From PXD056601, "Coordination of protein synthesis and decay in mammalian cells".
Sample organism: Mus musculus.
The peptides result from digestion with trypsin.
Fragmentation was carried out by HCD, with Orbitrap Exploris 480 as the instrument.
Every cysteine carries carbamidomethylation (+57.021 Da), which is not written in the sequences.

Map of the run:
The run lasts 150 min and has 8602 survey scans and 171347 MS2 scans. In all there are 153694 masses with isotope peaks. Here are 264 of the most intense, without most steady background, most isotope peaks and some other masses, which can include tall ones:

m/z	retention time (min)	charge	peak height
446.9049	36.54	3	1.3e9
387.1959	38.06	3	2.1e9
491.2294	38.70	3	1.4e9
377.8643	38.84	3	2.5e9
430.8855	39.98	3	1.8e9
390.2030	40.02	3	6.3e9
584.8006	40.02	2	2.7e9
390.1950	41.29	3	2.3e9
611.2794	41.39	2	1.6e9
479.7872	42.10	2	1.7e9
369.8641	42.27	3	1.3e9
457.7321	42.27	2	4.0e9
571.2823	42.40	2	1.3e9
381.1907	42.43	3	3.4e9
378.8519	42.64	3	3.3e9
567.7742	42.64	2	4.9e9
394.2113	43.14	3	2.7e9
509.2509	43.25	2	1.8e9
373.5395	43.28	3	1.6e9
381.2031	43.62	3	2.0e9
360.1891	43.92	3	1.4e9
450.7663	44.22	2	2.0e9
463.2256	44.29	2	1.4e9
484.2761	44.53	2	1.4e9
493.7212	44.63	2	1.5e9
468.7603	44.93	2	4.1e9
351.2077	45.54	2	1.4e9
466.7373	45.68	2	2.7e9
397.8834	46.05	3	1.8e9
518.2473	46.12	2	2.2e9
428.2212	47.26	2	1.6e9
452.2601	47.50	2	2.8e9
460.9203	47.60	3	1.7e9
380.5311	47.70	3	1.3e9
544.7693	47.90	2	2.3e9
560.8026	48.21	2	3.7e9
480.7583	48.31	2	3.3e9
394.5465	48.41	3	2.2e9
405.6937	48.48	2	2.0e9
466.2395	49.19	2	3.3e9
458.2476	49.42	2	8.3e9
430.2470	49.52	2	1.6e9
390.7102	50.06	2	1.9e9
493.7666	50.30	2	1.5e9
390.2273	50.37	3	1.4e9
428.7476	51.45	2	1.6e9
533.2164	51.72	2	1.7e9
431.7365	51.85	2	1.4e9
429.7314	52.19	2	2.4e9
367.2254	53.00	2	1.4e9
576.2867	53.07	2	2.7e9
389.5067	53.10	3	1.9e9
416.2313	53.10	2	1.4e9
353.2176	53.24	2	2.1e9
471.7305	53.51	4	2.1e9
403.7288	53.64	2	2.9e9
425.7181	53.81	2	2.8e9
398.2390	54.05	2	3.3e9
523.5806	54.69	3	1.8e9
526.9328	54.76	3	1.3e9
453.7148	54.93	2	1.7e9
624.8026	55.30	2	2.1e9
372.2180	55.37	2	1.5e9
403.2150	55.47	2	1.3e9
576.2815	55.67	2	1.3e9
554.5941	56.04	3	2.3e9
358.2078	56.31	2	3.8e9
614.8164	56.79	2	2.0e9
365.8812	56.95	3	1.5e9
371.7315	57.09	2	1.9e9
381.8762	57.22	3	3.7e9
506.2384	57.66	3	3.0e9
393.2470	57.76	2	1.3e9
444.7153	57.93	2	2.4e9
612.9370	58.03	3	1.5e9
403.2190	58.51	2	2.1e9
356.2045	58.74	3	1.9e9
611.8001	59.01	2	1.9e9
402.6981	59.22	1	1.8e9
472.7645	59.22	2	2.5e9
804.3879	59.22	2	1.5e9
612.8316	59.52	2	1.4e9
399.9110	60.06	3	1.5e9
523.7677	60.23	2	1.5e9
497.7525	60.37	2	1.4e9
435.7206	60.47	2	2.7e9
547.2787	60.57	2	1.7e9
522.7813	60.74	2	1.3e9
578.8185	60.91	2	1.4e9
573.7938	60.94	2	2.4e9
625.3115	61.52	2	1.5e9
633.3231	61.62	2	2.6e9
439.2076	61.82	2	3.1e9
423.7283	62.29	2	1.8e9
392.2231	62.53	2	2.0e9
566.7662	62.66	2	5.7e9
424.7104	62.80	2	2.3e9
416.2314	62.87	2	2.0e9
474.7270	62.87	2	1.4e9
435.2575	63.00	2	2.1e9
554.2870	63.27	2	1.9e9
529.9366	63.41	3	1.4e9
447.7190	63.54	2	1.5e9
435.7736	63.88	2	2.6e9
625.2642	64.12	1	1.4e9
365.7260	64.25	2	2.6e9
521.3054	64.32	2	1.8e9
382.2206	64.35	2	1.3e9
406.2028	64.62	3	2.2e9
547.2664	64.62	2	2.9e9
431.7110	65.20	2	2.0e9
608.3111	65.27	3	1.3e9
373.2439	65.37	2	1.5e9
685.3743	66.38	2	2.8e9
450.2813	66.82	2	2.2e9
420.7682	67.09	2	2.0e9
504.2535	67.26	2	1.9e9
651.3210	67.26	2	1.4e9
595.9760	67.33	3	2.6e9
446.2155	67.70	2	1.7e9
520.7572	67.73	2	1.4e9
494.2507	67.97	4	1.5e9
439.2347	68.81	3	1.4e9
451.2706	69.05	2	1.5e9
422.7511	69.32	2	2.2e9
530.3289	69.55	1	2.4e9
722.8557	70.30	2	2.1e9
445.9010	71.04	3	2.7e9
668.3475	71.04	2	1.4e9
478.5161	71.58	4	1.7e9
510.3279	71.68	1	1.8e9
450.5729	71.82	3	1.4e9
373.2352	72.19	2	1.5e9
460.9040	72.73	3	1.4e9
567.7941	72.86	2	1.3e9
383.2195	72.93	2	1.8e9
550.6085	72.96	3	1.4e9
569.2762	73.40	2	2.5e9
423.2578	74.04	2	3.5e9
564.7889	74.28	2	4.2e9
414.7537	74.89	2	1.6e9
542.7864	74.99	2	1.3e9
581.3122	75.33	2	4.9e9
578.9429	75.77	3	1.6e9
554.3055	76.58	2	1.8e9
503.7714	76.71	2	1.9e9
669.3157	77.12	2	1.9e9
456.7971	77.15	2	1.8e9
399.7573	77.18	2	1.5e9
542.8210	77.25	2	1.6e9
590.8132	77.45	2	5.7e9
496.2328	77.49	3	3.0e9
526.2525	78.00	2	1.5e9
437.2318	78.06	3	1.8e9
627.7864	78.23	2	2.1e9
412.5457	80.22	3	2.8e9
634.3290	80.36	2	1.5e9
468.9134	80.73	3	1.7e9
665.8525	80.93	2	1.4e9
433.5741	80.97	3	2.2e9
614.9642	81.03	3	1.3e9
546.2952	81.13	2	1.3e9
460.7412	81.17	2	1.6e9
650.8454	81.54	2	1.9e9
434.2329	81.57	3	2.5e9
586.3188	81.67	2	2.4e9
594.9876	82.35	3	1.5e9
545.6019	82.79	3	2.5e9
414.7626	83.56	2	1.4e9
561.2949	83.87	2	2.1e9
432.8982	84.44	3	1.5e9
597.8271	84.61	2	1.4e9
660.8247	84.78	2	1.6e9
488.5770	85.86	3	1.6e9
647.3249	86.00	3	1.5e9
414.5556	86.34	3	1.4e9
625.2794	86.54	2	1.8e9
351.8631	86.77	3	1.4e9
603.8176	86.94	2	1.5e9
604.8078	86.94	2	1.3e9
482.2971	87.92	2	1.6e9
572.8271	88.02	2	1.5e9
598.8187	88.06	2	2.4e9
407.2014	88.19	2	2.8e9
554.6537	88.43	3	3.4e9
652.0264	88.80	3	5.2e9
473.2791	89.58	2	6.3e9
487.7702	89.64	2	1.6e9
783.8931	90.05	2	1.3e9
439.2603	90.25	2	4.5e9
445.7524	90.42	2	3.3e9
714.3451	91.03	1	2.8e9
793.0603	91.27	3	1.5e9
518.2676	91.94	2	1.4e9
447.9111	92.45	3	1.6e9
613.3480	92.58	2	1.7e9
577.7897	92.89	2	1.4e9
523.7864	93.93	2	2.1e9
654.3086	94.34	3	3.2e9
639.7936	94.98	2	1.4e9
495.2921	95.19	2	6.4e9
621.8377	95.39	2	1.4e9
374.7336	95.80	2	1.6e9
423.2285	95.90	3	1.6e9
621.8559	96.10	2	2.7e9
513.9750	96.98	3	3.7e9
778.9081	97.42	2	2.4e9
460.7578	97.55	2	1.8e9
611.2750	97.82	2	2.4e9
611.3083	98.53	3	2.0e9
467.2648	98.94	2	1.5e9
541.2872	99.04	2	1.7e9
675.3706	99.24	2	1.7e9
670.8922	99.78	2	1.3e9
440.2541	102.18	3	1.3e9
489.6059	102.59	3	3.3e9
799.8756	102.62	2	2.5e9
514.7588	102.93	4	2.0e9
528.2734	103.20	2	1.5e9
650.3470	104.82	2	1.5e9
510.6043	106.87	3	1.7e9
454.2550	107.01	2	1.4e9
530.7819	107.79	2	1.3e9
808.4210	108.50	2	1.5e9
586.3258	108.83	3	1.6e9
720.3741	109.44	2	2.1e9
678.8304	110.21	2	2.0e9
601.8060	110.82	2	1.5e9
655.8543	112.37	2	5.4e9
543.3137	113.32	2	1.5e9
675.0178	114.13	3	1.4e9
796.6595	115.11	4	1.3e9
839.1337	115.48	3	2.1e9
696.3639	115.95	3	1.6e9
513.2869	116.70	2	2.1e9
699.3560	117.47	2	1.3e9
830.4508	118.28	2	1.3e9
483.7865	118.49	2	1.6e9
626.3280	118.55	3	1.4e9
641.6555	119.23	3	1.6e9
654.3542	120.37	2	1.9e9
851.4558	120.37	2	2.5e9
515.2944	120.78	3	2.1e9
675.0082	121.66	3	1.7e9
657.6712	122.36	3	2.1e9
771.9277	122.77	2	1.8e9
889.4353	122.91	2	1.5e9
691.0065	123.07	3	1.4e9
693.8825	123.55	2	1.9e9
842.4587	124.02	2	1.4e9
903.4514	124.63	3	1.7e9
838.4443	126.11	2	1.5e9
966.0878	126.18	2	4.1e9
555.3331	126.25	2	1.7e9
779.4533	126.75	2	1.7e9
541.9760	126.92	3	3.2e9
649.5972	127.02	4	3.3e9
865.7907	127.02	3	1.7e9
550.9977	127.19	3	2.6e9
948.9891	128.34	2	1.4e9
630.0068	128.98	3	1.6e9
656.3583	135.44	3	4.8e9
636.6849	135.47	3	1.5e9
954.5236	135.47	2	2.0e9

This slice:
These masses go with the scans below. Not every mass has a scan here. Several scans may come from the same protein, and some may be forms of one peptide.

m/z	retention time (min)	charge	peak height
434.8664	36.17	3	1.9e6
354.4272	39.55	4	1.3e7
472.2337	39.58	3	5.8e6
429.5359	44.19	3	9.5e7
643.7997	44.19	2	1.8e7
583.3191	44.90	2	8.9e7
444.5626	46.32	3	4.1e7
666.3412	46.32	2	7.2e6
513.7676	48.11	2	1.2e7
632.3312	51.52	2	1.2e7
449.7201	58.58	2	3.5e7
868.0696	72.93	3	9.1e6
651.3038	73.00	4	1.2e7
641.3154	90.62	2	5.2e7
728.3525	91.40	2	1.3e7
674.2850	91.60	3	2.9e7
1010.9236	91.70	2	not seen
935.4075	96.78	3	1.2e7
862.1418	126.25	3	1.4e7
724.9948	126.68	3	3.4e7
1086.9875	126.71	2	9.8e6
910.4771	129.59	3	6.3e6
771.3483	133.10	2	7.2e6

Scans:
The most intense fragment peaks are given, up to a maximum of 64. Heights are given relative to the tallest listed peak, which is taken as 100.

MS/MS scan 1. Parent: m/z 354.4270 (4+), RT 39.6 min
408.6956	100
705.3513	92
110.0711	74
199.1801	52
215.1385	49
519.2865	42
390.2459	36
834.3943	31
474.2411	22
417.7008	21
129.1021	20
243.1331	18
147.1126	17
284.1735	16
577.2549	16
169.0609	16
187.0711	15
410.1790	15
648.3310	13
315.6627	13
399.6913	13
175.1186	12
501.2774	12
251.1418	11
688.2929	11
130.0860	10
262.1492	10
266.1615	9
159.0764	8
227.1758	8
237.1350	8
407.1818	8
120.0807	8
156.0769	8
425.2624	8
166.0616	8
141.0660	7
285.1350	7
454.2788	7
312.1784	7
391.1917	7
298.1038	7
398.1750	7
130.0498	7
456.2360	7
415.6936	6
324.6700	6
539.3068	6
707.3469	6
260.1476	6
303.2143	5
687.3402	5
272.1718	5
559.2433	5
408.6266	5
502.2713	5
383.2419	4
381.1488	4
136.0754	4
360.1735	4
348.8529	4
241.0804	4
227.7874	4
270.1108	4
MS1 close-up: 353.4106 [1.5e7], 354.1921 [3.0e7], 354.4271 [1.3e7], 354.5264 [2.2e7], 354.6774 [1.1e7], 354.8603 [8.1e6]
Annotation:
147.11  y1 +K
284.17  y2 +H
383.24  y3 +V
454.28  y4 +A
415.69  b7^2
129.10  y1-18
130.09  y1-17
266.16  y2-18
407.18  b7-17^2
110.07  imm H
120.08  imm F
Interpretation: KSDFHSQMAVHK, probability 90%

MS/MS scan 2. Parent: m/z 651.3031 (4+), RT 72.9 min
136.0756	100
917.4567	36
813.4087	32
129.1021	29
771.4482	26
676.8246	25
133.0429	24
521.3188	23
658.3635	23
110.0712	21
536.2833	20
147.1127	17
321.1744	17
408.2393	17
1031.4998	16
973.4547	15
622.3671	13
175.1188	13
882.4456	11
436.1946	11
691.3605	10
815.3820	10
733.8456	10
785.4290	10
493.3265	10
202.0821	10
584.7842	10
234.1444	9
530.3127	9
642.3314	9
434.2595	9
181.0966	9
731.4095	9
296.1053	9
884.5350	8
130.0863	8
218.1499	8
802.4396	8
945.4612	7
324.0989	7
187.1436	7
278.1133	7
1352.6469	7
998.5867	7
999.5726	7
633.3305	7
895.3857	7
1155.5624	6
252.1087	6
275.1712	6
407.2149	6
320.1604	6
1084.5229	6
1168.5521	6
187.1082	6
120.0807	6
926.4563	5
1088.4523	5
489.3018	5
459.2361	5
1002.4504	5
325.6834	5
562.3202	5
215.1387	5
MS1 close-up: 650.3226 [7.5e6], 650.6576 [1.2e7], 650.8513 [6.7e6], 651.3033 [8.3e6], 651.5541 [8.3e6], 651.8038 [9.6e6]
Annotation:
147.11  y1 +K
234.14  y2 +S
321.17  y3 +S
434.26  y4 +L
562.32  y5 +Q
691.36  y6 +E
917.46  y8 +PE
459.24  y8^2
1031.50  y9 +N
1168.55  y10 +H
584.78  y10^2
1352.65  y12 +PS
676.82  y12^2
733.85  y13^2 +N
815.38  y14^2 +Y
895.39  y15^2 +C
408.24  b4
521.32  b5 +L
325.68  b6^2 +E
407.21  b7^2 +Y
973.45  b8 +C
129.10  y1-18
130.09  y1-17
633.33  b6-17
493.33  a5
945.46  a8
252.11  HN internal
278.11  YN internal
296.11  YC-28 internal
324.10  YC internal
436.19  NPSH internal
110.07  imm H
133.04  imm C(cam)
136.08  imm Y
Interpretation: RPPGLEYCYNPSHNPEEQLSSK, probability 99%

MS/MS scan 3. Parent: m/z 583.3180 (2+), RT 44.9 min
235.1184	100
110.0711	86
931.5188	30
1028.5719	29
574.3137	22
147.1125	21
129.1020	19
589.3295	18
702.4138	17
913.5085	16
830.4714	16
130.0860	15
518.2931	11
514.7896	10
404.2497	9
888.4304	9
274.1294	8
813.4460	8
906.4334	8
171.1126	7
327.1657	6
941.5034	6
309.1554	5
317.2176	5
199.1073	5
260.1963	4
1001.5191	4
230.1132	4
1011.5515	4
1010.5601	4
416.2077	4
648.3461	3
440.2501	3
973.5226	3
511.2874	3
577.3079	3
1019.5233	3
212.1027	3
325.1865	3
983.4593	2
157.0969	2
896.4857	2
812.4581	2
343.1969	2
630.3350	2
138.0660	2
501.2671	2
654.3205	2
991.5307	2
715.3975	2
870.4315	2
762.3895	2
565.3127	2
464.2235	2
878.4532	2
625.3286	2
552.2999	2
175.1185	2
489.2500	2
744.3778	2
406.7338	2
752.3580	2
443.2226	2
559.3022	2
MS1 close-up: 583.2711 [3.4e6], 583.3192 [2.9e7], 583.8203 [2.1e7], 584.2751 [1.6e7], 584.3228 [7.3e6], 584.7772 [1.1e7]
Annotation:
147.11  y1 +K
260.20  y2 +L
317.22  y3 +G
404.25  y4 +S
518.29  y5 +N
589.33  y6 +A
702.41  y7 +L
830.47  y8 +Q
931.52  y9 +T
1028.57  y10 +P
514.79  y10^2
235.12  b2 +HP
464.22  b4 +TQ
577.31  b5 +L
648.35  b6 +A
762.39  b7 +N
906.43  b9 +SG
1019.52  b10 +L
129.10  y1-18
130.09  y1-17
501.27  y5-17
343.20  y7-17^2
812.46  y8-18
813.45  y8-17
406.73  y8-18^2
913.51  y9-18
1010.56  y10-18
1011.55  y10-17
559.30  b5-18
630.34  b6-18
744.38  b7-18
416.21  b8-18^2
888.43  b9-18
1001.52  b10-18
991.53  a10
574.31  parent-18^2
171.11  GL internal
199.11  PT internal
212.10  TQ-18 internal
230.11  TQ internal
309.16  PTQ-18 internal
327.17  PTQ internal
440.25  PTQL internal
511.29  PTQLA internal
625.33  PTQLAN internal
110.07  imm H
Interpretation: HPTQLANSGLK, probability 99%

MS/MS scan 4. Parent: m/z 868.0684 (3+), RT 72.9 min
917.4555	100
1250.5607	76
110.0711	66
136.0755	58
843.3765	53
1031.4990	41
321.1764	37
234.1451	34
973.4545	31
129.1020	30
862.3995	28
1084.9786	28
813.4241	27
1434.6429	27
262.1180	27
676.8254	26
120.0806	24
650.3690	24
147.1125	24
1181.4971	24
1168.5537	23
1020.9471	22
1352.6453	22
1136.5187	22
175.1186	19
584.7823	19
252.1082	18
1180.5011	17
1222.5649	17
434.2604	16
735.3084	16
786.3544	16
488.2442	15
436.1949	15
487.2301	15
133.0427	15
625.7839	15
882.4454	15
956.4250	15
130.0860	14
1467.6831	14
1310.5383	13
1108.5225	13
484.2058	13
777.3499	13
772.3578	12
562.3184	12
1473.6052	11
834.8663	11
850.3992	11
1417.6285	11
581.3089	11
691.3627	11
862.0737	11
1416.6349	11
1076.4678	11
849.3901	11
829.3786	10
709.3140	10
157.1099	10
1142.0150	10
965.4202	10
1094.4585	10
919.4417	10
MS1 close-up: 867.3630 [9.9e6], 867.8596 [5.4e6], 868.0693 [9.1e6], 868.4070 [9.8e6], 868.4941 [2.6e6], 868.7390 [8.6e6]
The same neutral mass as scan 2, in a different charge state and at about the same time. Recurring here: scan 2's y5, y6, y8, y9, y10, y10^2, y12 and y12^2.
Annotation:
147.11  y1 +K
234.15  y2 +S
321.18  y3 +S
434.26  y4 +L
562.32  y5 +Q
691.36  y6 +E
917.46  y8 +PE
1031.50  y9 +N
1168.55  y10 +H
584.78  y10^2
1352.65  y12 +PS
676.83  y12^2
813.42  b7
973.45  b8 +C
487.23  b8^2
1136.52  b9 +Y
1250.56  b10 +N
625.78  b10^2
1434.64  b12 +PS
786.35  b13^2 +H
843.38  b14^2 +N
956.43  b16^2 +PE
1020.95  b17^2 +E
1084.98  b18^2 +Q
129.10  y1-18
130.09  y1-17
1416.63  b12-18
1417.63  b12-17
709.31  b12-17^2
777.35  b13-18^2
834.87  b14-17^2
1076.47  b18-17^2
1108.52  a9
1222.56  a10
862.07  parent-18^3
862.40  parent-17^3
252.11  HN internal
436.19  NPSH internal
484.21  PEEQ internal
110.07  imm H
133.04  imm C(cam)
136.08  imm Y
Interpretation: RPPGLEYCYNPSHNPEEQLSSK, probability 99%

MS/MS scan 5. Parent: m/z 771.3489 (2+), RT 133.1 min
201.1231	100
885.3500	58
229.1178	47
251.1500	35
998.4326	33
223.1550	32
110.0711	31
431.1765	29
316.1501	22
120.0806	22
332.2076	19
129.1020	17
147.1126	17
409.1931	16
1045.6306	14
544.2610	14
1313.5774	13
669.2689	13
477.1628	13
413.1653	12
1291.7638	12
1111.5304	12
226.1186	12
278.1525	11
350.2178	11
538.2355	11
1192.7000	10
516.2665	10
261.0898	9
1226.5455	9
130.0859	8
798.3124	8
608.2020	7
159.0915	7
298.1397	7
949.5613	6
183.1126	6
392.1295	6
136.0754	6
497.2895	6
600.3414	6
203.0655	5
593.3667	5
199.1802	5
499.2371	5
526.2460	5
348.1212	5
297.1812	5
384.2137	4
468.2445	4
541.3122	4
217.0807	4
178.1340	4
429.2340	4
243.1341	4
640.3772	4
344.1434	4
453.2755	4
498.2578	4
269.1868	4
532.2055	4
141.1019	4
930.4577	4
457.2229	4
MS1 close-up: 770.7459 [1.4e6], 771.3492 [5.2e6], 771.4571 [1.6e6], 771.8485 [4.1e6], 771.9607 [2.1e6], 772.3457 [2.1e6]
Annotation:
147.11  y1 +K
278.15  y2 +M
409.19  y3 +M
538.24  y4 +E
798.31  y6 +EM
885.35  y7 +S
998.43  y8 +I
1226.55  y10 +DL
1313.58  y11 +S
229.12  b2 +DL
316.15  b3 +S
431.18  b4 +D
544.26  b5 +L
129.10  y1-18
130.09  y1-17
298.14  b3-18
413.17  b4-18
526.25  b5-18
201.12  a2
516.27  a5
203.07  SD internal
217.08  SE internal
261.09  EM internal
348.12  SEM internal
392.13  MEM internal
429.23  LSDL internal
477.16  SEME internal
Interpretation: DLSDLISEMEMMK, probability 99%
Another precursor seems to contribute: HLVFPLLEFLSVK/2 at m/z 771.46, with b2 251.15, b3 350.22, b4 497.29, y5 593.37, y9 1045.63, y10 1192.70, y11 1291.76

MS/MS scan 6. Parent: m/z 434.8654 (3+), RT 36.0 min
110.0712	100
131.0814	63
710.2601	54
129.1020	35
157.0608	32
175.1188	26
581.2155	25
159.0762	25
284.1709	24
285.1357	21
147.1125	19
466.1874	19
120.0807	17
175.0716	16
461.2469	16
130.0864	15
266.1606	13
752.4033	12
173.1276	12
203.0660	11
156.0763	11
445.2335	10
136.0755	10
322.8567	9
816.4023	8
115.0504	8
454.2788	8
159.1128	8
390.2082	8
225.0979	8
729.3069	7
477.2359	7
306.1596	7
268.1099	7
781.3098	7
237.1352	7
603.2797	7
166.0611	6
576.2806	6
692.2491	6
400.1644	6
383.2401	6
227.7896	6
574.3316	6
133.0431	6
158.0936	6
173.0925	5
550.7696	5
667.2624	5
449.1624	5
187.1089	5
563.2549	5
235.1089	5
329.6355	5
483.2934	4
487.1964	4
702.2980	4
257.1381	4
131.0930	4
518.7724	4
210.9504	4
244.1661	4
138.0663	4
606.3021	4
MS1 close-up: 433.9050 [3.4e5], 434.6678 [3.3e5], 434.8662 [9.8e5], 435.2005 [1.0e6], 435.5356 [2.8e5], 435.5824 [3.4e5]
Compared with scan 1, this peptide measures about 112.10 Da lighter. Recurring here: scan 1's y1, y2, y3 and y4.
Annotation:
147.11  y1 +K
284.17  y2 +H
383.24  y3 +V
454.28  y4 +A
816.40  y7 +SQM(ox)
477.24  y8^2 +H
550.77  y9^2 +F
203.07  b2 +SD
487.20  b4 +FH
129.10  y1-18
130.09  y1-17
266.16  y2-18
752.40  y7-64
445.23  y8-64^2
518.77  y9-64^2
175.07  a2
400.16  DFH internal
110.07  imm H
120.08  imm F
Interpretation: SDFHSQM(ox)AVHK, probability 99%

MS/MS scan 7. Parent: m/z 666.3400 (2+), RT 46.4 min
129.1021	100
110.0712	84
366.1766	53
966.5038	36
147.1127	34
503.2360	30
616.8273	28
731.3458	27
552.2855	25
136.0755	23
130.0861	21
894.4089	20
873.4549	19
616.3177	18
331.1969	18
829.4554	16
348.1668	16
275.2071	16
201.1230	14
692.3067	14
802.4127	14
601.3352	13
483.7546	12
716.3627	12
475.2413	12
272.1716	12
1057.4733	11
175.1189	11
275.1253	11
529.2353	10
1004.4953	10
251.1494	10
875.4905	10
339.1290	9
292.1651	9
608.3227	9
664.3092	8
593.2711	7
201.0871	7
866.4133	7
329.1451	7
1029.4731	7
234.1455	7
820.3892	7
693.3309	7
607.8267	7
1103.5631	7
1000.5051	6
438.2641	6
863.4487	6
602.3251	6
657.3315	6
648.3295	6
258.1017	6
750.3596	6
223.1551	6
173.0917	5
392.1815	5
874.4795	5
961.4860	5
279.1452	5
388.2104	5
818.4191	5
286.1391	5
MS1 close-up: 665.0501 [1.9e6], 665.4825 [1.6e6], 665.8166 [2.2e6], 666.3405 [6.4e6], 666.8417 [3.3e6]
Annotation:
147.11  y1 +K
275.21  y2 +K
601.34  y4 +YY
716.36  y5 +D
966.50  y7 +HI
483.75  y7^2
1103.56  y8 +H
552.29  y8^2
366.18  b3 +DIH
503.24  b4 +H
616.32  b5 +I
731.35  b6 +D
894.41  b7 +Y
1057.47  b8 +Y
529.24  b8^2
129.10  y1-18
130.09  y1-17
475.24  y7-17^2
348.17  b3-18
201.12  a2
866.41  a7
1029.47  a8
657.33  parent-18^2
223.16  IH-28 internal
251.15  IH internal
275.13  HH internal
292.17  YK internal
388.21  IHH internal
392.18  IDY internal
110.07  imm H
136.08  imm Y
Interpretation: DIHHIDYYKK, probability 99%
Another precursor seems to contribute: AEQMASVQNAQR/2 at m/z 666.82, with y1 175.12, b2 201.09, b3 329.15, y7 802.41, y8 873.45, y9 1004.50

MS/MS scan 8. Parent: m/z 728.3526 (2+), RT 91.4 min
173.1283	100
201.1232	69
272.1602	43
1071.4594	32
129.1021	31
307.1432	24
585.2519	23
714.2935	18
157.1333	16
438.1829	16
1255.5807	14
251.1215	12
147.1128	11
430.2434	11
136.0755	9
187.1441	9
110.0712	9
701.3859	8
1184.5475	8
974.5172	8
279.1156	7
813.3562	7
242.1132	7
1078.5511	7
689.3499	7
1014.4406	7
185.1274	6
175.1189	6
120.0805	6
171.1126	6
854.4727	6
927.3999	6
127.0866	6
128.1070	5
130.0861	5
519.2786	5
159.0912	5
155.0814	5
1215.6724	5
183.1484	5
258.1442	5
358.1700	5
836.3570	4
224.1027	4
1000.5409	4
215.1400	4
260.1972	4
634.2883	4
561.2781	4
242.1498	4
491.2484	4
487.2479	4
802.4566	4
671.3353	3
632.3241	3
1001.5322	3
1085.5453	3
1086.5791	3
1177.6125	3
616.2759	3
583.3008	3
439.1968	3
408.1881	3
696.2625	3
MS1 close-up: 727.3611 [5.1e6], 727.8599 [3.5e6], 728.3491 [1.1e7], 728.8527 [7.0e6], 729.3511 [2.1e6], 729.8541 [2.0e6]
Annotation:
147.11  y1 +K
307.14  y2 +C
438.18  y3 +M
585.25  y4 +F
714.29  y5 +E
813.36  y6 +V
927.40  y7 +N
1014.44  y8 +S
1071.46  y9 +G
1184.55  y10 +L
1255.58  y11 +A
201.12  b2 +TV
272.16  b3 +A
129.10  y1-18
130.09  y1-17
173.13  a2
157.13  AL-28 internal
171.11  VA internal
185.13  AL internal
242.15  ALG internal
251.12  FM-28 internal
258.14  LGS internal
279.12  FM internal
358.17  GSNV internal
120.08  imm F
Interpretation: TVALGSNVEFMCK, probability 99%

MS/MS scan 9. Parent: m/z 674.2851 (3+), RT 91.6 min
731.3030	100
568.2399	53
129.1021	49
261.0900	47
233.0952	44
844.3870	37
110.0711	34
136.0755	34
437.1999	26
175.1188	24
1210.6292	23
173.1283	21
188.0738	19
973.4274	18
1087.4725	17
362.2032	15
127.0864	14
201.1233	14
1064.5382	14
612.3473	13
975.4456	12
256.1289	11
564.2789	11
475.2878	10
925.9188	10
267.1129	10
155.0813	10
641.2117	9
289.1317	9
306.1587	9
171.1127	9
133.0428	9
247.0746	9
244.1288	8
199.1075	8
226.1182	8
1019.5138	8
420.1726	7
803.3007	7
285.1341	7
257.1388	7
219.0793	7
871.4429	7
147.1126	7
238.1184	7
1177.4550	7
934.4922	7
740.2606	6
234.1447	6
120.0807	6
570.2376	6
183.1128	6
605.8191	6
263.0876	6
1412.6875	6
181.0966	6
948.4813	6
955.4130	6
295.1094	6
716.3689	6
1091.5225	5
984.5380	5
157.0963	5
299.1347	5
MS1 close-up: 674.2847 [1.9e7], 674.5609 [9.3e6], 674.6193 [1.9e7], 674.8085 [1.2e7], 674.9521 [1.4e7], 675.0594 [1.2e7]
Annotation:
175.12  y1 +R
306.16  y2 +M
437.20  y3 +M
568.24  y4 +M
731.30  y5 +Y
844.39  y6 +L
973.43  y7 +E
1087.47  y8 +N
247.07  b2 +MD
1177.46  b10
289.13  y2-17
420.17  y3-17
955.41  y7-18
219.08  a2
299.13  PSN internal
133.04  imm C(cam)
136.08  imm Y
Interpretation: MDKPSNCTNELYMMMR, probability 99%

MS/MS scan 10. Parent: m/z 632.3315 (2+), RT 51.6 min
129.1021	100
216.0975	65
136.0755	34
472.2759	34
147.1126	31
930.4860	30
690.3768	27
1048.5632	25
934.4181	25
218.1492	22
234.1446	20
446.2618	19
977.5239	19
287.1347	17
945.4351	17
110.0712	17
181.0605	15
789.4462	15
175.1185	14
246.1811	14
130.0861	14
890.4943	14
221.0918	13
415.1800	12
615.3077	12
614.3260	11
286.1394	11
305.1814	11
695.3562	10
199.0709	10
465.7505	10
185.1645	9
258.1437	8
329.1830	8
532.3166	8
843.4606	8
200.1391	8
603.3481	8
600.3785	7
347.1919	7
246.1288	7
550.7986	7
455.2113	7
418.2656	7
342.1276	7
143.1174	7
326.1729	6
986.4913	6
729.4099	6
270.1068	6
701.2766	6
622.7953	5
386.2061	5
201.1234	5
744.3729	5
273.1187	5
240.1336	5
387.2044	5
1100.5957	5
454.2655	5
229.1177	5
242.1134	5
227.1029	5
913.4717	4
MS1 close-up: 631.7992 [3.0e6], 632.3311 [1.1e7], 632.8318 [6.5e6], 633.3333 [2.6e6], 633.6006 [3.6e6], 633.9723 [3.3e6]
Annotation:
147.11  y1 +K
234.14  y2 +S
305.18  y3 +A
418.27  y4 +I
603.35  y6 +AN
690.38  y7 +S
789.45  y8 +V
890.49  y9 +T
977.52  y10 +S
1048.56  y11 +A
216.10  b2 +SQ
287.13  b3 +A
129.10  y1-18
130.09  y1-17
199.07  b2-17
270.11  b3-17
240.13  VSA-18 internal
258.14  VSA internal
273.12  SAN internal
386.21  SANI internal
Interpretation: SQASTVSANIASK, probability 99%

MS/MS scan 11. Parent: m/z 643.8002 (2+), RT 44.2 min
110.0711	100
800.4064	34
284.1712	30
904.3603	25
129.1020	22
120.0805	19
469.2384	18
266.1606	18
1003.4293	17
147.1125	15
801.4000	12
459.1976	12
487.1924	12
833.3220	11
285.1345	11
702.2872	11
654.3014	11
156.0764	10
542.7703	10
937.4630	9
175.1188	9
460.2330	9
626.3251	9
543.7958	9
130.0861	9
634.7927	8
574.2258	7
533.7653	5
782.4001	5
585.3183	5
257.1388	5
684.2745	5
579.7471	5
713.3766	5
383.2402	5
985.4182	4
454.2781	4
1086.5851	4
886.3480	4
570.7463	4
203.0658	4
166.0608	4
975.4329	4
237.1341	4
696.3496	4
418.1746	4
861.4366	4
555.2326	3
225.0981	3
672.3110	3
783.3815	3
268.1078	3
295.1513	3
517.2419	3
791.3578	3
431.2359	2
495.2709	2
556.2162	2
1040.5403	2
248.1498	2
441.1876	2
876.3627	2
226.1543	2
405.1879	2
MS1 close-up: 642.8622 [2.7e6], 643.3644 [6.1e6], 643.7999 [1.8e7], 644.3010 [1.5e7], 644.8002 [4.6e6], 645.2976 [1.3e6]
Compared with scan 6, this peptide measures about 15.99 Da lighter. The peaks in common include scan 6's b2, b4, y1, y2, y3 and y4. Moved by the same mass, divided by the ion's charge: that scan's y7 to 800.41, y8^2 to 469.24, y9^2 to 542.77.
Annotation:
147.11  y1 +K
284.17  y2 +H
383.24  y3 +V
454.28  y4 +A
585.32  y5 +M
713.38  y6 +Q
800.41  y7 +S
937.46  y8 +H
469.24  y8^2
542.77  y9^2 +F
203.07  b2 +SD
487.19  b4 +FH
574.23  b5 +S
702.29  b6 +Q
833.32  b7 +M
904.36  b8 +A
1003.43  b9 +V
570.75  b10^2 +H
129.10  y1-18
130.09  y1-17
266.16  y2-18
696.35  y6-17
782.40  y7-18
783.38  y7-17
460.23  y8-18^2
533.77  y9-18^2
556.22  b5-18
684.27  b6-18
886.35  b8-18
985.42  b9-18
459.20  a4
876.36  a8
975.43  a9
634.79  parent-18^2
225.10  HS internal
237.13  VH internal
257.14  FH-28 internal
285.13  FH internal
418.17  SQMA internal
110.07  imm H
120.08  imm F
Interpretation: SDFHSQMAVHK, probability 99%

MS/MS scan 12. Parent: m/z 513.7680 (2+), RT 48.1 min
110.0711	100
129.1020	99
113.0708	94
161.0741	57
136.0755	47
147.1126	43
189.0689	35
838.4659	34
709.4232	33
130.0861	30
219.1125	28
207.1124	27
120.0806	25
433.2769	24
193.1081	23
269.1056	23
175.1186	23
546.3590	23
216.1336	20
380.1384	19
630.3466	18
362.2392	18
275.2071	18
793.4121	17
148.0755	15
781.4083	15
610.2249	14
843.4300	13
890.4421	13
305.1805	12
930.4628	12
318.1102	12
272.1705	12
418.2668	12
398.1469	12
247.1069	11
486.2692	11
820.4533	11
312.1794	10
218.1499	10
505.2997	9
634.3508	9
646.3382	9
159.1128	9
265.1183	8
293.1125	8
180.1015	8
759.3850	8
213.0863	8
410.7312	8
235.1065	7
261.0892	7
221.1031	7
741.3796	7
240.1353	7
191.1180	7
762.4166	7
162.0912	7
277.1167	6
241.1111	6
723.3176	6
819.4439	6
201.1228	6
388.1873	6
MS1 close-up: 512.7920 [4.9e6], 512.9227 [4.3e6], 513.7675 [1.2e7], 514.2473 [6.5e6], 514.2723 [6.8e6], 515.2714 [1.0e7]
Annotation:
147.11  y1 +K
275.21  y2 +K
362.24  y3 +S
433.28  y4 +A
546.36  y5 +L
709.42  y6 +Y
838.47  y7 +E
189.07  b2 +GM
318.11  b3 +E
129.10  y1-18
130.09  y1-17
820.45  y7-18
410.73  y7-18^2
161.07  a2
136.08  imm Y
Interpretation: GMEYLASKK, probability 99%
Another precursor seems to contribute: HMEPDLSAK/2 at m/z 514.25, with y2 218.15, b2 269.11, y3 305.18, b3 398.15, y4 418.27, b5 610.22, y6 630.35, y7 759.39

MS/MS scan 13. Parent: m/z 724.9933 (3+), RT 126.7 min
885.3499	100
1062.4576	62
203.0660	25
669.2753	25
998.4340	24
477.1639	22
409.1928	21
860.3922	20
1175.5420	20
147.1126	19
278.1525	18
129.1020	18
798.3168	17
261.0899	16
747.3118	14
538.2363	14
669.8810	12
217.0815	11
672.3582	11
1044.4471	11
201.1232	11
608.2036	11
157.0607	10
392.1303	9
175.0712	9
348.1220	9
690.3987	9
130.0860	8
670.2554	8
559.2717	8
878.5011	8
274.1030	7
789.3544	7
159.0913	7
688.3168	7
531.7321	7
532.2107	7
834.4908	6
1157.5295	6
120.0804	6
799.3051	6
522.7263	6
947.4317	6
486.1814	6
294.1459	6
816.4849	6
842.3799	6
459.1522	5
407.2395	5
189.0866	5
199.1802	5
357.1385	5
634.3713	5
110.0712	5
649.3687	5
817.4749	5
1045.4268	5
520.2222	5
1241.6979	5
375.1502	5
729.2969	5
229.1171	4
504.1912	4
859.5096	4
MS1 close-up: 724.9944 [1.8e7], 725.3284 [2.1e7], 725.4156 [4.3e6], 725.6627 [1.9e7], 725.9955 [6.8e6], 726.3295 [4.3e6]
Compared with scan 5, this peptide measures about 631.27 Da heavier. Recurring here: that scan's y1, y2, y3, y4, y6, y7 and y8. Moved by the same mass: that scan's b2 to 860.39 (b8 here), b3 to 947.43 (b9 here), b4 to 1062.46 (b10 here), b5 to 1175.54 (b11 here).
Annotation:
147.11  y1 +K
278.15  y2 +M
409.19  y3 +M
538.24  y4 +E
669.28  y5 +M
798.32  y6 +E
885.35  y7 +S
998.43  y8 +I
203.07  b2 +SD
274.10  b3 +A
375.15  b4 +T
504.19  b5 +E
747.31  b7 +KD
860.39  b8 +L
947.43  b9 +S
1062.46  b10 +D
531.73  b10^2
1175.54  b11 +L
129.10  y1-18
130.09  y1-17
520.22  y4-18
357.14  b4-18
486.18  b5-18
729.30  b7-18
842.38  b8-18
1044.45  b10-18
1045.43  b10-17
522.73  b10-18^2
1157.53  b11-18
175.07  a2
189.09  SE-28 internal
201.12  LS internal
217.08  SE internal
229.12  DL internal
261.09  EM internal
348.12  SEM internal
392.13  MEM internal
477.16  SEME internal
Interpretation: SDATEKDLSDLISEMEMMK, probability 99%

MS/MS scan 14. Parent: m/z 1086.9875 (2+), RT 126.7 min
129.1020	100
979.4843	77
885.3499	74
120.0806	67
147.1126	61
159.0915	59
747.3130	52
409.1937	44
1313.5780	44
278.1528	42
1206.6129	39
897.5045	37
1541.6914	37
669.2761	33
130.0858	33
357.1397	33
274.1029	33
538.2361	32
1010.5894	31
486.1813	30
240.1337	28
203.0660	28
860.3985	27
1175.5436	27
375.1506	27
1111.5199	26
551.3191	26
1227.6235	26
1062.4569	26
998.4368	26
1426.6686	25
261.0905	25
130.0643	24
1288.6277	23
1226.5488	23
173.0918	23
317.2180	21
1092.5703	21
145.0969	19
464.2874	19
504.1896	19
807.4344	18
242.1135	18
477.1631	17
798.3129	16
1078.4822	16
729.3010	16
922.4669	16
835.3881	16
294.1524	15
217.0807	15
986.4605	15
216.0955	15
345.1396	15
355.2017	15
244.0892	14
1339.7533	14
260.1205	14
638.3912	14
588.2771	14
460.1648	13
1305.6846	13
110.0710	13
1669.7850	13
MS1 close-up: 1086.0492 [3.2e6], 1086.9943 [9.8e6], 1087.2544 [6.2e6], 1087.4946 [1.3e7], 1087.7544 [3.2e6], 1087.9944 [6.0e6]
Same neutral mass as scan 13, at another charge and at about the same time. Shared peaks include that scan's y1, y2, y3, y4, y5, y6, y7 and y8.
Annotation:
147.11  y1 +K
278.15  y2 +M
409.19  y3 +M
538.24  y4 +E
669.28  y5 +M
798.31  y6 +E
885.35  y7 +S
998.44  y8 +I
1111.52  y9 +L
1226.55  y10 +D
1313.58  y11 +S
1426.67  y12 +L
1541.69  y13 +D
1669.79  y14 +K
835.39  y14^2
203.07  b2 +SD
274.10  b3 +A
375.15  b4 +T
504.19  b5 +E
747.31  b7 +KD
860.40  b8 +L
1062.46  b10 +SD
1175.54  b11 +L
588.28  b11^2
1288.63  b12 +I
129.10  y1-18
130.09  y1-17
357.14  b4-18
486.18  b5-18
729.30  b7-18
1078.48  parent-17^2
145.10  AT-28 internal
173.09  AT internal
217.08  SE internal
261.09  EM internal
477.16  SEME internal
Interpretation: SDATEKDLSDLISEMEMMK, probability 99%

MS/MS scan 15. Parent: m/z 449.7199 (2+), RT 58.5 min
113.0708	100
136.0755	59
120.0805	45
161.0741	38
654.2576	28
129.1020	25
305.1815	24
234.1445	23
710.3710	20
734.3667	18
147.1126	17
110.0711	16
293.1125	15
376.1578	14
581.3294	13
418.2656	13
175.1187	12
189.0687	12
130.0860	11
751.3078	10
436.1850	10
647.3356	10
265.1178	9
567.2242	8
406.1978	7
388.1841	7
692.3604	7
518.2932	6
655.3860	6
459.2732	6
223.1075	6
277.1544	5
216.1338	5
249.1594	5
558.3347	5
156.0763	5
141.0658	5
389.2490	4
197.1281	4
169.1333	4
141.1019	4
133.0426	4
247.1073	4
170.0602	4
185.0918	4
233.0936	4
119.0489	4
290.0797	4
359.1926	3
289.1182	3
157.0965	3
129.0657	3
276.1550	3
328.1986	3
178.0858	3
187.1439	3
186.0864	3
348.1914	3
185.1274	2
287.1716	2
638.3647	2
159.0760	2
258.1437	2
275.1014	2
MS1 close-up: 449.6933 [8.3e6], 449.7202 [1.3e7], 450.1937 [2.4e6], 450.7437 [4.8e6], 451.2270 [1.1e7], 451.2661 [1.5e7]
Relative to scan 12, this peptide measures about 128.10 Da lighter. Shared peaks include that scan's b2 and y1. Shifted by that mass: scan 12's y3 to 234.14 (y2 here), y4 to 305.18 (y3 here), y5 to 418.27 (y4 here), y6 to 581.33 (y5 here), y7 to 710.37 (y6 here).
Annotation:
147.11  y1 +K
234.14  y2 +S
305.18  y3 +A
418.27  y4 +L
581.33  y5 +Y
710.37  y6 +E
189.07  b2 +GM
129.10  y1-18
130.09  y1-17
216.13  y2-18
287.17  y3-18
692.36  y6-18
161.07  a2
348.19  YLA internal
388.18  EYL-18 internal
406.20  EYL internal
136.08  imm Y
Interpretation: GMEYLASK, probability 99%

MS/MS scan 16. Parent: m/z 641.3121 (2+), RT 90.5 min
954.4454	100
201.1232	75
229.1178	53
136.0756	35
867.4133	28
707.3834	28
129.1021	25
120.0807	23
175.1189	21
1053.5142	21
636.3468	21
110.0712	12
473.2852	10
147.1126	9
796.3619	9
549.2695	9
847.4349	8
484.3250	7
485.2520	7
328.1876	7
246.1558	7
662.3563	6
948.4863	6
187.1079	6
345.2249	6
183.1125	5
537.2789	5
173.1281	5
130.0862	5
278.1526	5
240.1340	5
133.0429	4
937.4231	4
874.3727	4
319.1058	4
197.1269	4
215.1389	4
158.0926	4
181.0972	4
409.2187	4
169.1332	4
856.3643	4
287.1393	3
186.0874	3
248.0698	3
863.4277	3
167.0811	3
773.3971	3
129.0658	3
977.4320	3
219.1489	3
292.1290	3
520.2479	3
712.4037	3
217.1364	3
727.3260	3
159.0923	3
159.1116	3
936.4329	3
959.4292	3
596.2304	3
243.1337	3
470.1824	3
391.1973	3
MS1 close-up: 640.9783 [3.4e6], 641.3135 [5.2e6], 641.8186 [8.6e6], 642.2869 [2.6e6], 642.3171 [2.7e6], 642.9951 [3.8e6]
Annotation:
175.12  y1 +R
246.16  y2 +A
345.22  y3 +V
473.29  y4 +Q
636.35  y5 +Y
707.38  y6 +A
867.41  y7 +C
954.45  y8 +S
1053.51  y9 +V
229.12  b2 +DL
328.19  b3 +V
158.09  y1-17
936.43  y8-18
201.12  a2
159.11  VS-28 internal
187.11  VS internal
248.07  SC internal
292.13  YQ internal
319.11  SCA internal
391.20  YQV internal
133.04  imm C(cam)
136.08  imm Y
Interpretation: DLVSCAYQVAR, probability 90%

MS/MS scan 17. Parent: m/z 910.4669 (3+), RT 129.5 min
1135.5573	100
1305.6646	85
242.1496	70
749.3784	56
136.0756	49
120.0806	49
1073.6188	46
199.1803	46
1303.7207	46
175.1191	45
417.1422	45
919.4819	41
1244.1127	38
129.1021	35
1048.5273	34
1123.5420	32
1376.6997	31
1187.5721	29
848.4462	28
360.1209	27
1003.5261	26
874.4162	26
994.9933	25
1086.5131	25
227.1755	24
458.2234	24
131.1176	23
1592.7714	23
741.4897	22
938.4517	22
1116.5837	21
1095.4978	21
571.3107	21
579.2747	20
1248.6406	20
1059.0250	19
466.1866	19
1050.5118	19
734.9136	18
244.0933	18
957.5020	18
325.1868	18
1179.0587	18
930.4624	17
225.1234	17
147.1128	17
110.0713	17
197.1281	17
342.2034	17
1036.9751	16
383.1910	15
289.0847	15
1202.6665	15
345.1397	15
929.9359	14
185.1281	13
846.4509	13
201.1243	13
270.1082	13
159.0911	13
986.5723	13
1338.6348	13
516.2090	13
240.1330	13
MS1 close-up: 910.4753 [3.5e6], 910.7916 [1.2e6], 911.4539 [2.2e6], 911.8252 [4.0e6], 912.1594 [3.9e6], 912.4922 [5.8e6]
Annotation: no assignments
Interpretation: unknown

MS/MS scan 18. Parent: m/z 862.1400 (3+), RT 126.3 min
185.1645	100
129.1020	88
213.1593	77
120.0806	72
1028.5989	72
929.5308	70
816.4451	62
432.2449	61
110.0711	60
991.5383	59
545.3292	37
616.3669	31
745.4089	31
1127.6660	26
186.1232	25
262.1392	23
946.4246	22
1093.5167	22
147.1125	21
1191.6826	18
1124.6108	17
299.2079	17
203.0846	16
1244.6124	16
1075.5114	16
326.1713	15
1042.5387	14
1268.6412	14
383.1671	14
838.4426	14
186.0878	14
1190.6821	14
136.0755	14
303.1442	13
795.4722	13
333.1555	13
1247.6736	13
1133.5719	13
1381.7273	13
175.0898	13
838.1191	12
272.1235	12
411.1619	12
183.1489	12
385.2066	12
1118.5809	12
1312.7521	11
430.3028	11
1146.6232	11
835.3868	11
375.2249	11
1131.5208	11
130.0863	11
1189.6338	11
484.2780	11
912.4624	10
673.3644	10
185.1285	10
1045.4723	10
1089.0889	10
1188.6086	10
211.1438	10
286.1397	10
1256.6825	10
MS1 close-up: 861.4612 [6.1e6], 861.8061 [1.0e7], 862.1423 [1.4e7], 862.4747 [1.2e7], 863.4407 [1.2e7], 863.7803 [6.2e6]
Annotation:
147.11  y1 +K
262.14  y2 +D
375.22  y3 +L
432.24  y4 +G
545.33  y5 +I
616.37  y6 +A
745.41  y7 +E
816.45  y8 +A
929.53  y9 +L
1028.60  y10 +V
1127.67  y11 +V
1312.75  y13 +GQ
213.16  b2 +LV
1124.61  b11
129.10  y1-18
130.09  y1-17
185.16  a2
183.15  PL-28 internal
185.13  LA internal
186.09  GQ internal
186.12  GK internal
211.14  PL internal
272.12  AEA internal
286.14  GLD internal
299.21  LGK internal
333.16  FGQ internal
385.21  LAEA internal
120.08  imm F
Interpretation: LVLGKPLGEGCFGQVVLAEAIGLDK picked at isotope +1, probability 80%; LVLGKPLGEGCFGQ(deam)VVLAEAIGLDK, probability 5%
The 1 Da shift has two readings: isotope or deamidation.

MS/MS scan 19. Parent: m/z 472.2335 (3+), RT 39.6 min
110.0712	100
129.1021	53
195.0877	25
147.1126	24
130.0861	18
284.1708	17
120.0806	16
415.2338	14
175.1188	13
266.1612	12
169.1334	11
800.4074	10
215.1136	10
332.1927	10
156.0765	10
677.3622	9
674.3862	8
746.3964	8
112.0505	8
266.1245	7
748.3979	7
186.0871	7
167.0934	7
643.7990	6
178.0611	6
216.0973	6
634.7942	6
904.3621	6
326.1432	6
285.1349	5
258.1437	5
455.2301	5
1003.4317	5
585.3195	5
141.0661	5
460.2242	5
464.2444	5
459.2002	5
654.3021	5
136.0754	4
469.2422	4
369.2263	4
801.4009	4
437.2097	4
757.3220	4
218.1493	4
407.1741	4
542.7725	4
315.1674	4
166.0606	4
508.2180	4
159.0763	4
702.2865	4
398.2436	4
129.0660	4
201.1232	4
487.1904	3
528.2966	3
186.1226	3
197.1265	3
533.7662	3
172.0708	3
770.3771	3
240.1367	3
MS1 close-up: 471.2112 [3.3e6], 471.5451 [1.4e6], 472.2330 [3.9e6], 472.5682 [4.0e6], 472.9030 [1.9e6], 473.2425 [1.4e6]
Against scan 11, this peptide measures about 128.09 Da heavier. The peaks in common include that scan's y1, y2, y5, y7, y8^2 and y9^2. Shifted by that mass, divided by the ion's charge: scan 11's b10^2 to 634.79 (b11^2 here).
Annotation:
147.11  y1 +K
284.17  y2 +H
585.32  y5 +MAV
800.41  y7 +SQ
469.24  y8^2 +H
542.77  y9^2 +F
643.80  y11^2 +SD
634.79  b11^2
129.10  y1-18
130.09  y1-17
266.16  y2-18
533.77  y9-18^2
460.22  b4-18
407.17  b7-17^2
508.22  b9-17^2
487.19  SDFH internal
110.07  imm H
120.08  imm F
Interpretation: KSDFHSQMAVHK, probability 99%

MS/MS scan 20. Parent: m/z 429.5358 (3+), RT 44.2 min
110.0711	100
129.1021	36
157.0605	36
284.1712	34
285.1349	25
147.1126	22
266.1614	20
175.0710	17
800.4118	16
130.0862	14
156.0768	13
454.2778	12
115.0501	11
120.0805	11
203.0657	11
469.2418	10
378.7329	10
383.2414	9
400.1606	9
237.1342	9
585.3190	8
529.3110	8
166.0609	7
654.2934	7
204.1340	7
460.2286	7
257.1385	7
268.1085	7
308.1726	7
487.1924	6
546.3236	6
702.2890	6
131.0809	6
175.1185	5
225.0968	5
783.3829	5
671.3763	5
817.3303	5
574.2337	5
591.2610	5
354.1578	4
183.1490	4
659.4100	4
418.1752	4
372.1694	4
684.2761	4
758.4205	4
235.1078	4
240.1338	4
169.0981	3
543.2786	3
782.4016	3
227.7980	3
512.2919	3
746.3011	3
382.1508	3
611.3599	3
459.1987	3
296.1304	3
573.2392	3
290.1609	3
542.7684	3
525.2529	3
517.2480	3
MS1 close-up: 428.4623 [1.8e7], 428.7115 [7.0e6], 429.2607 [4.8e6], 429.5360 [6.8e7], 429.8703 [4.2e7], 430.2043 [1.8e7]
Same neutral mass as scan 11, in a different charge state and at about the same time. Shared peaks include that scan's y1, y2, y3, y4, y5, y7, y8^2 and y9^2.
Annotation:
147.11  y1 +K
284.17  y2 +H
383.24  y3 +V
454.28  y4 +A
585.32  y5 +M
800.41  y7 +SQ
469.24  y8^2 +H
542.77  y9^2 +F
203.07  b2 +SD
487.19  b4 +FH
574.23  b5 +S
702.29  b6 +Q
129.10  y1-18
130.09  y1-17
266.16  y2-18
782.40  y7-18
783.38  y7-17
460.23  y8-18^2
684.28  b6-18
175.07  a2
459.20  a4
225.10  HS internal
237.13  VH internal
257.14  FH-28 internal
285.13  FH internal
308.17  AVH internal
354.16  FHS-18 internal
372.17  FHS internal
400.16  DFH internal
418.18  SQMA internal
110.07  imm H
120.08  imm F
Interpretation: SDFHSQMAVHK, probability 99%

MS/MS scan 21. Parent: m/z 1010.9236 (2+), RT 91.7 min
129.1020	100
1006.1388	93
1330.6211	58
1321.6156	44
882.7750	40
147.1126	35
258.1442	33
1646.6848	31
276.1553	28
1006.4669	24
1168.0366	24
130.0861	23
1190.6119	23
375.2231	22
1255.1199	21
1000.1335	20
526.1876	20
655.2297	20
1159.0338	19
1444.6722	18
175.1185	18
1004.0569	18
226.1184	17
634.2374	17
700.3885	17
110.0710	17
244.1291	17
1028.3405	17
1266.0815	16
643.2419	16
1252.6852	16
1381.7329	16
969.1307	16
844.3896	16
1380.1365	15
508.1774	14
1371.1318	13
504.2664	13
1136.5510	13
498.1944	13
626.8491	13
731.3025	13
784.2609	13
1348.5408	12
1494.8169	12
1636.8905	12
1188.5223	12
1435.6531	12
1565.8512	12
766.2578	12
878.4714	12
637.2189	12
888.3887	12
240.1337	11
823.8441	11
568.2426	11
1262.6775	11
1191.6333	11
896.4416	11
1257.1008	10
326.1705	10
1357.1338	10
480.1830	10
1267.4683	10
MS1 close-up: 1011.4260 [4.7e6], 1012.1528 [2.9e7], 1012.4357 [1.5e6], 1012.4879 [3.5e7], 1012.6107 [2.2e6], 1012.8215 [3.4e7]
The same neutral mass as scan 9, at another charge and at about the same time. Recurring here: scan 9's y1, y4, y5 and y6.
Annotation:
175.12  y1 +R
568.24  y4 +MMM
731.30  y5 +Y
844.39  y6 +L
1188.52  y9 +TNE
1348.54  y10 +C
1646.68  y13 +PSN
823.84  y13^2
Interpretation: MDKPSNCTNELYMMMR, probability 90%

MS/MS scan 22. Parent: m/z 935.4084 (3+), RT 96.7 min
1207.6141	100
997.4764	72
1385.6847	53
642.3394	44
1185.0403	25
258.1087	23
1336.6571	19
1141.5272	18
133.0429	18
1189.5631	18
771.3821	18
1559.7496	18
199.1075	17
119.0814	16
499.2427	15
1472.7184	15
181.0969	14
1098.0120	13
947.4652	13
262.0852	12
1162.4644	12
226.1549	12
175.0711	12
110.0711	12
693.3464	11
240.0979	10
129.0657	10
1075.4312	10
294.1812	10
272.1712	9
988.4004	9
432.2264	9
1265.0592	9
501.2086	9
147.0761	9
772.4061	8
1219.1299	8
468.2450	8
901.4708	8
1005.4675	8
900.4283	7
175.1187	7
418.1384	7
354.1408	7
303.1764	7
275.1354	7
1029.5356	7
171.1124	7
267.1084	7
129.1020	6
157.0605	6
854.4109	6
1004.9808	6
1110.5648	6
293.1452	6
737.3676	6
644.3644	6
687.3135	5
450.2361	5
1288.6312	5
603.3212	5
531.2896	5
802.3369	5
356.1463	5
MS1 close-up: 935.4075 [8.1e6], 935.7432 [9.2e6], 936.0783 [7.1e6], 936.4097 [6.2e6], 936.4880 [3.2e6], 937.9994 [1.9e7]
Annotation:
175.12  y1 +R
272.17  y2 +P
642.34  y5 +PCL
771.38  y6 +E
900.43  y7 +E
997.48  y8 +P
499.24  y8^2
1110.56  y9 +L
1207.61  y10 +P
1336.66  y11 +E
737.37  y12^2 +H
854.41  y14^2 +FS
947.47  y16^2 +SV
1004.98  y17^2 +D
1098.01  y19^2 +GE
1141.53  y20^2 +S
1185.04  y21^2 +S
1265.06  y22^2 +C
175.07  b2 +SS
157.06  b2-18
258.11  b3-18
418.14  b4-18
147.08  a2
262.09  TC internal
267.11  HE internal
354.14  SHE internal
356.15  PEE internal
501.21  FSHE internal
110.07  imm H
133.04  imm C(cam)
Interpretation: SSTCSSGEDSVFSHEPLPEEPCLPR, probability 99%

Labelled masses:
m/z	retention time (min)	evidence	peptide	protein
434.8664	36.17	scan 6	SDFHSQM(ox)AVHK	Fgfr1
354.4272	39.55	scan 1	KSDFHSQMAVHK	Fgfr1
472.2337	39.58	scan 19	KSDFHSQMAVHK	Fgfr1
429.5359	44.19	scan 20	SDFHSQMAVHK	Fgfr1
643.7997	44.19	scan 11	SDFHSQMAVHK	Fgfr1
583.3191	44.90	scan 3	HPTQLANSGLK	Fgfr1
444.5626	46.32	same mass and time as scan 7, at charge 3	DIHHIDYYKK	Fgfr1
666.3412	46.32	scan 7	DIHHIDYYKK	Fgfr1
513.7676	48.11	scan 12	GMEYLASKK	Fgfr1
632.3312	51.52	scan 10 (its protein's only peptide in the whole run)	SQASTVSANIASK	Kif20b (rests on one peptide)
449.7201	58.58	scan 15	GMEYLASK	Fgfr1
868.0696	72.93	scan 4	RPPGLEYCYNPSHNPEEQLSSK	Fgfr1
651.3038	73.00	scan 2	RPPGLEYCYNPSHNPEEQLSSK	Fgfr1
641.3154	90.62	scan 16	DLVSCAYQVAR	Fgfr1 (or a close relative)
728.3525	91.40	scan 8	TVALGSNVEFMCK	Fgfr1
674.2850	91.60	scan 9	MDKPSNCTNELYMMMR	Fgfr1
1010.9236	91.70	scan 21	MDKPSNCTNELYMMMR	Fgfr1
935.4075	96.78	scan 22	SSTCSSGEDSVFSHEPLPEEPCLPR	Fgfr1
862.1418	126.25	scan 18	LVLGKPLGEGCFGQVVLAEAIGLDK picked at isotope +1 (uncertain)	Fgfr1
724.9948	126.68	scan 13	SDATEKDLSDLISEMEMMK	Fgfr1
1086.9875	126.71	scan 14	SDATEKDLSDLISEMEMMK	Fgfr1
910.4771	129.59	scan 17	unknown	-
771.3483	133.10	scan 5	DLSDLISEMEMMK	Fgfr1

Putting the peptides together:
- Scans 1, 2, 3, 4, 5, 6, 7, 8, 9, 11, 12, 13, 14, 15, 16, 18, 19, 20, 21 and 22: 14 peptides of Fibroblast growth factor receptor 1 (Fgfr1, P16092). These scans cover residues 266-278, 405-416, 478-502, 518-536, 577-618, 647-656, 719-734 and 785-820 of its 822 residues. 1 of the peptides could also come from a close relative.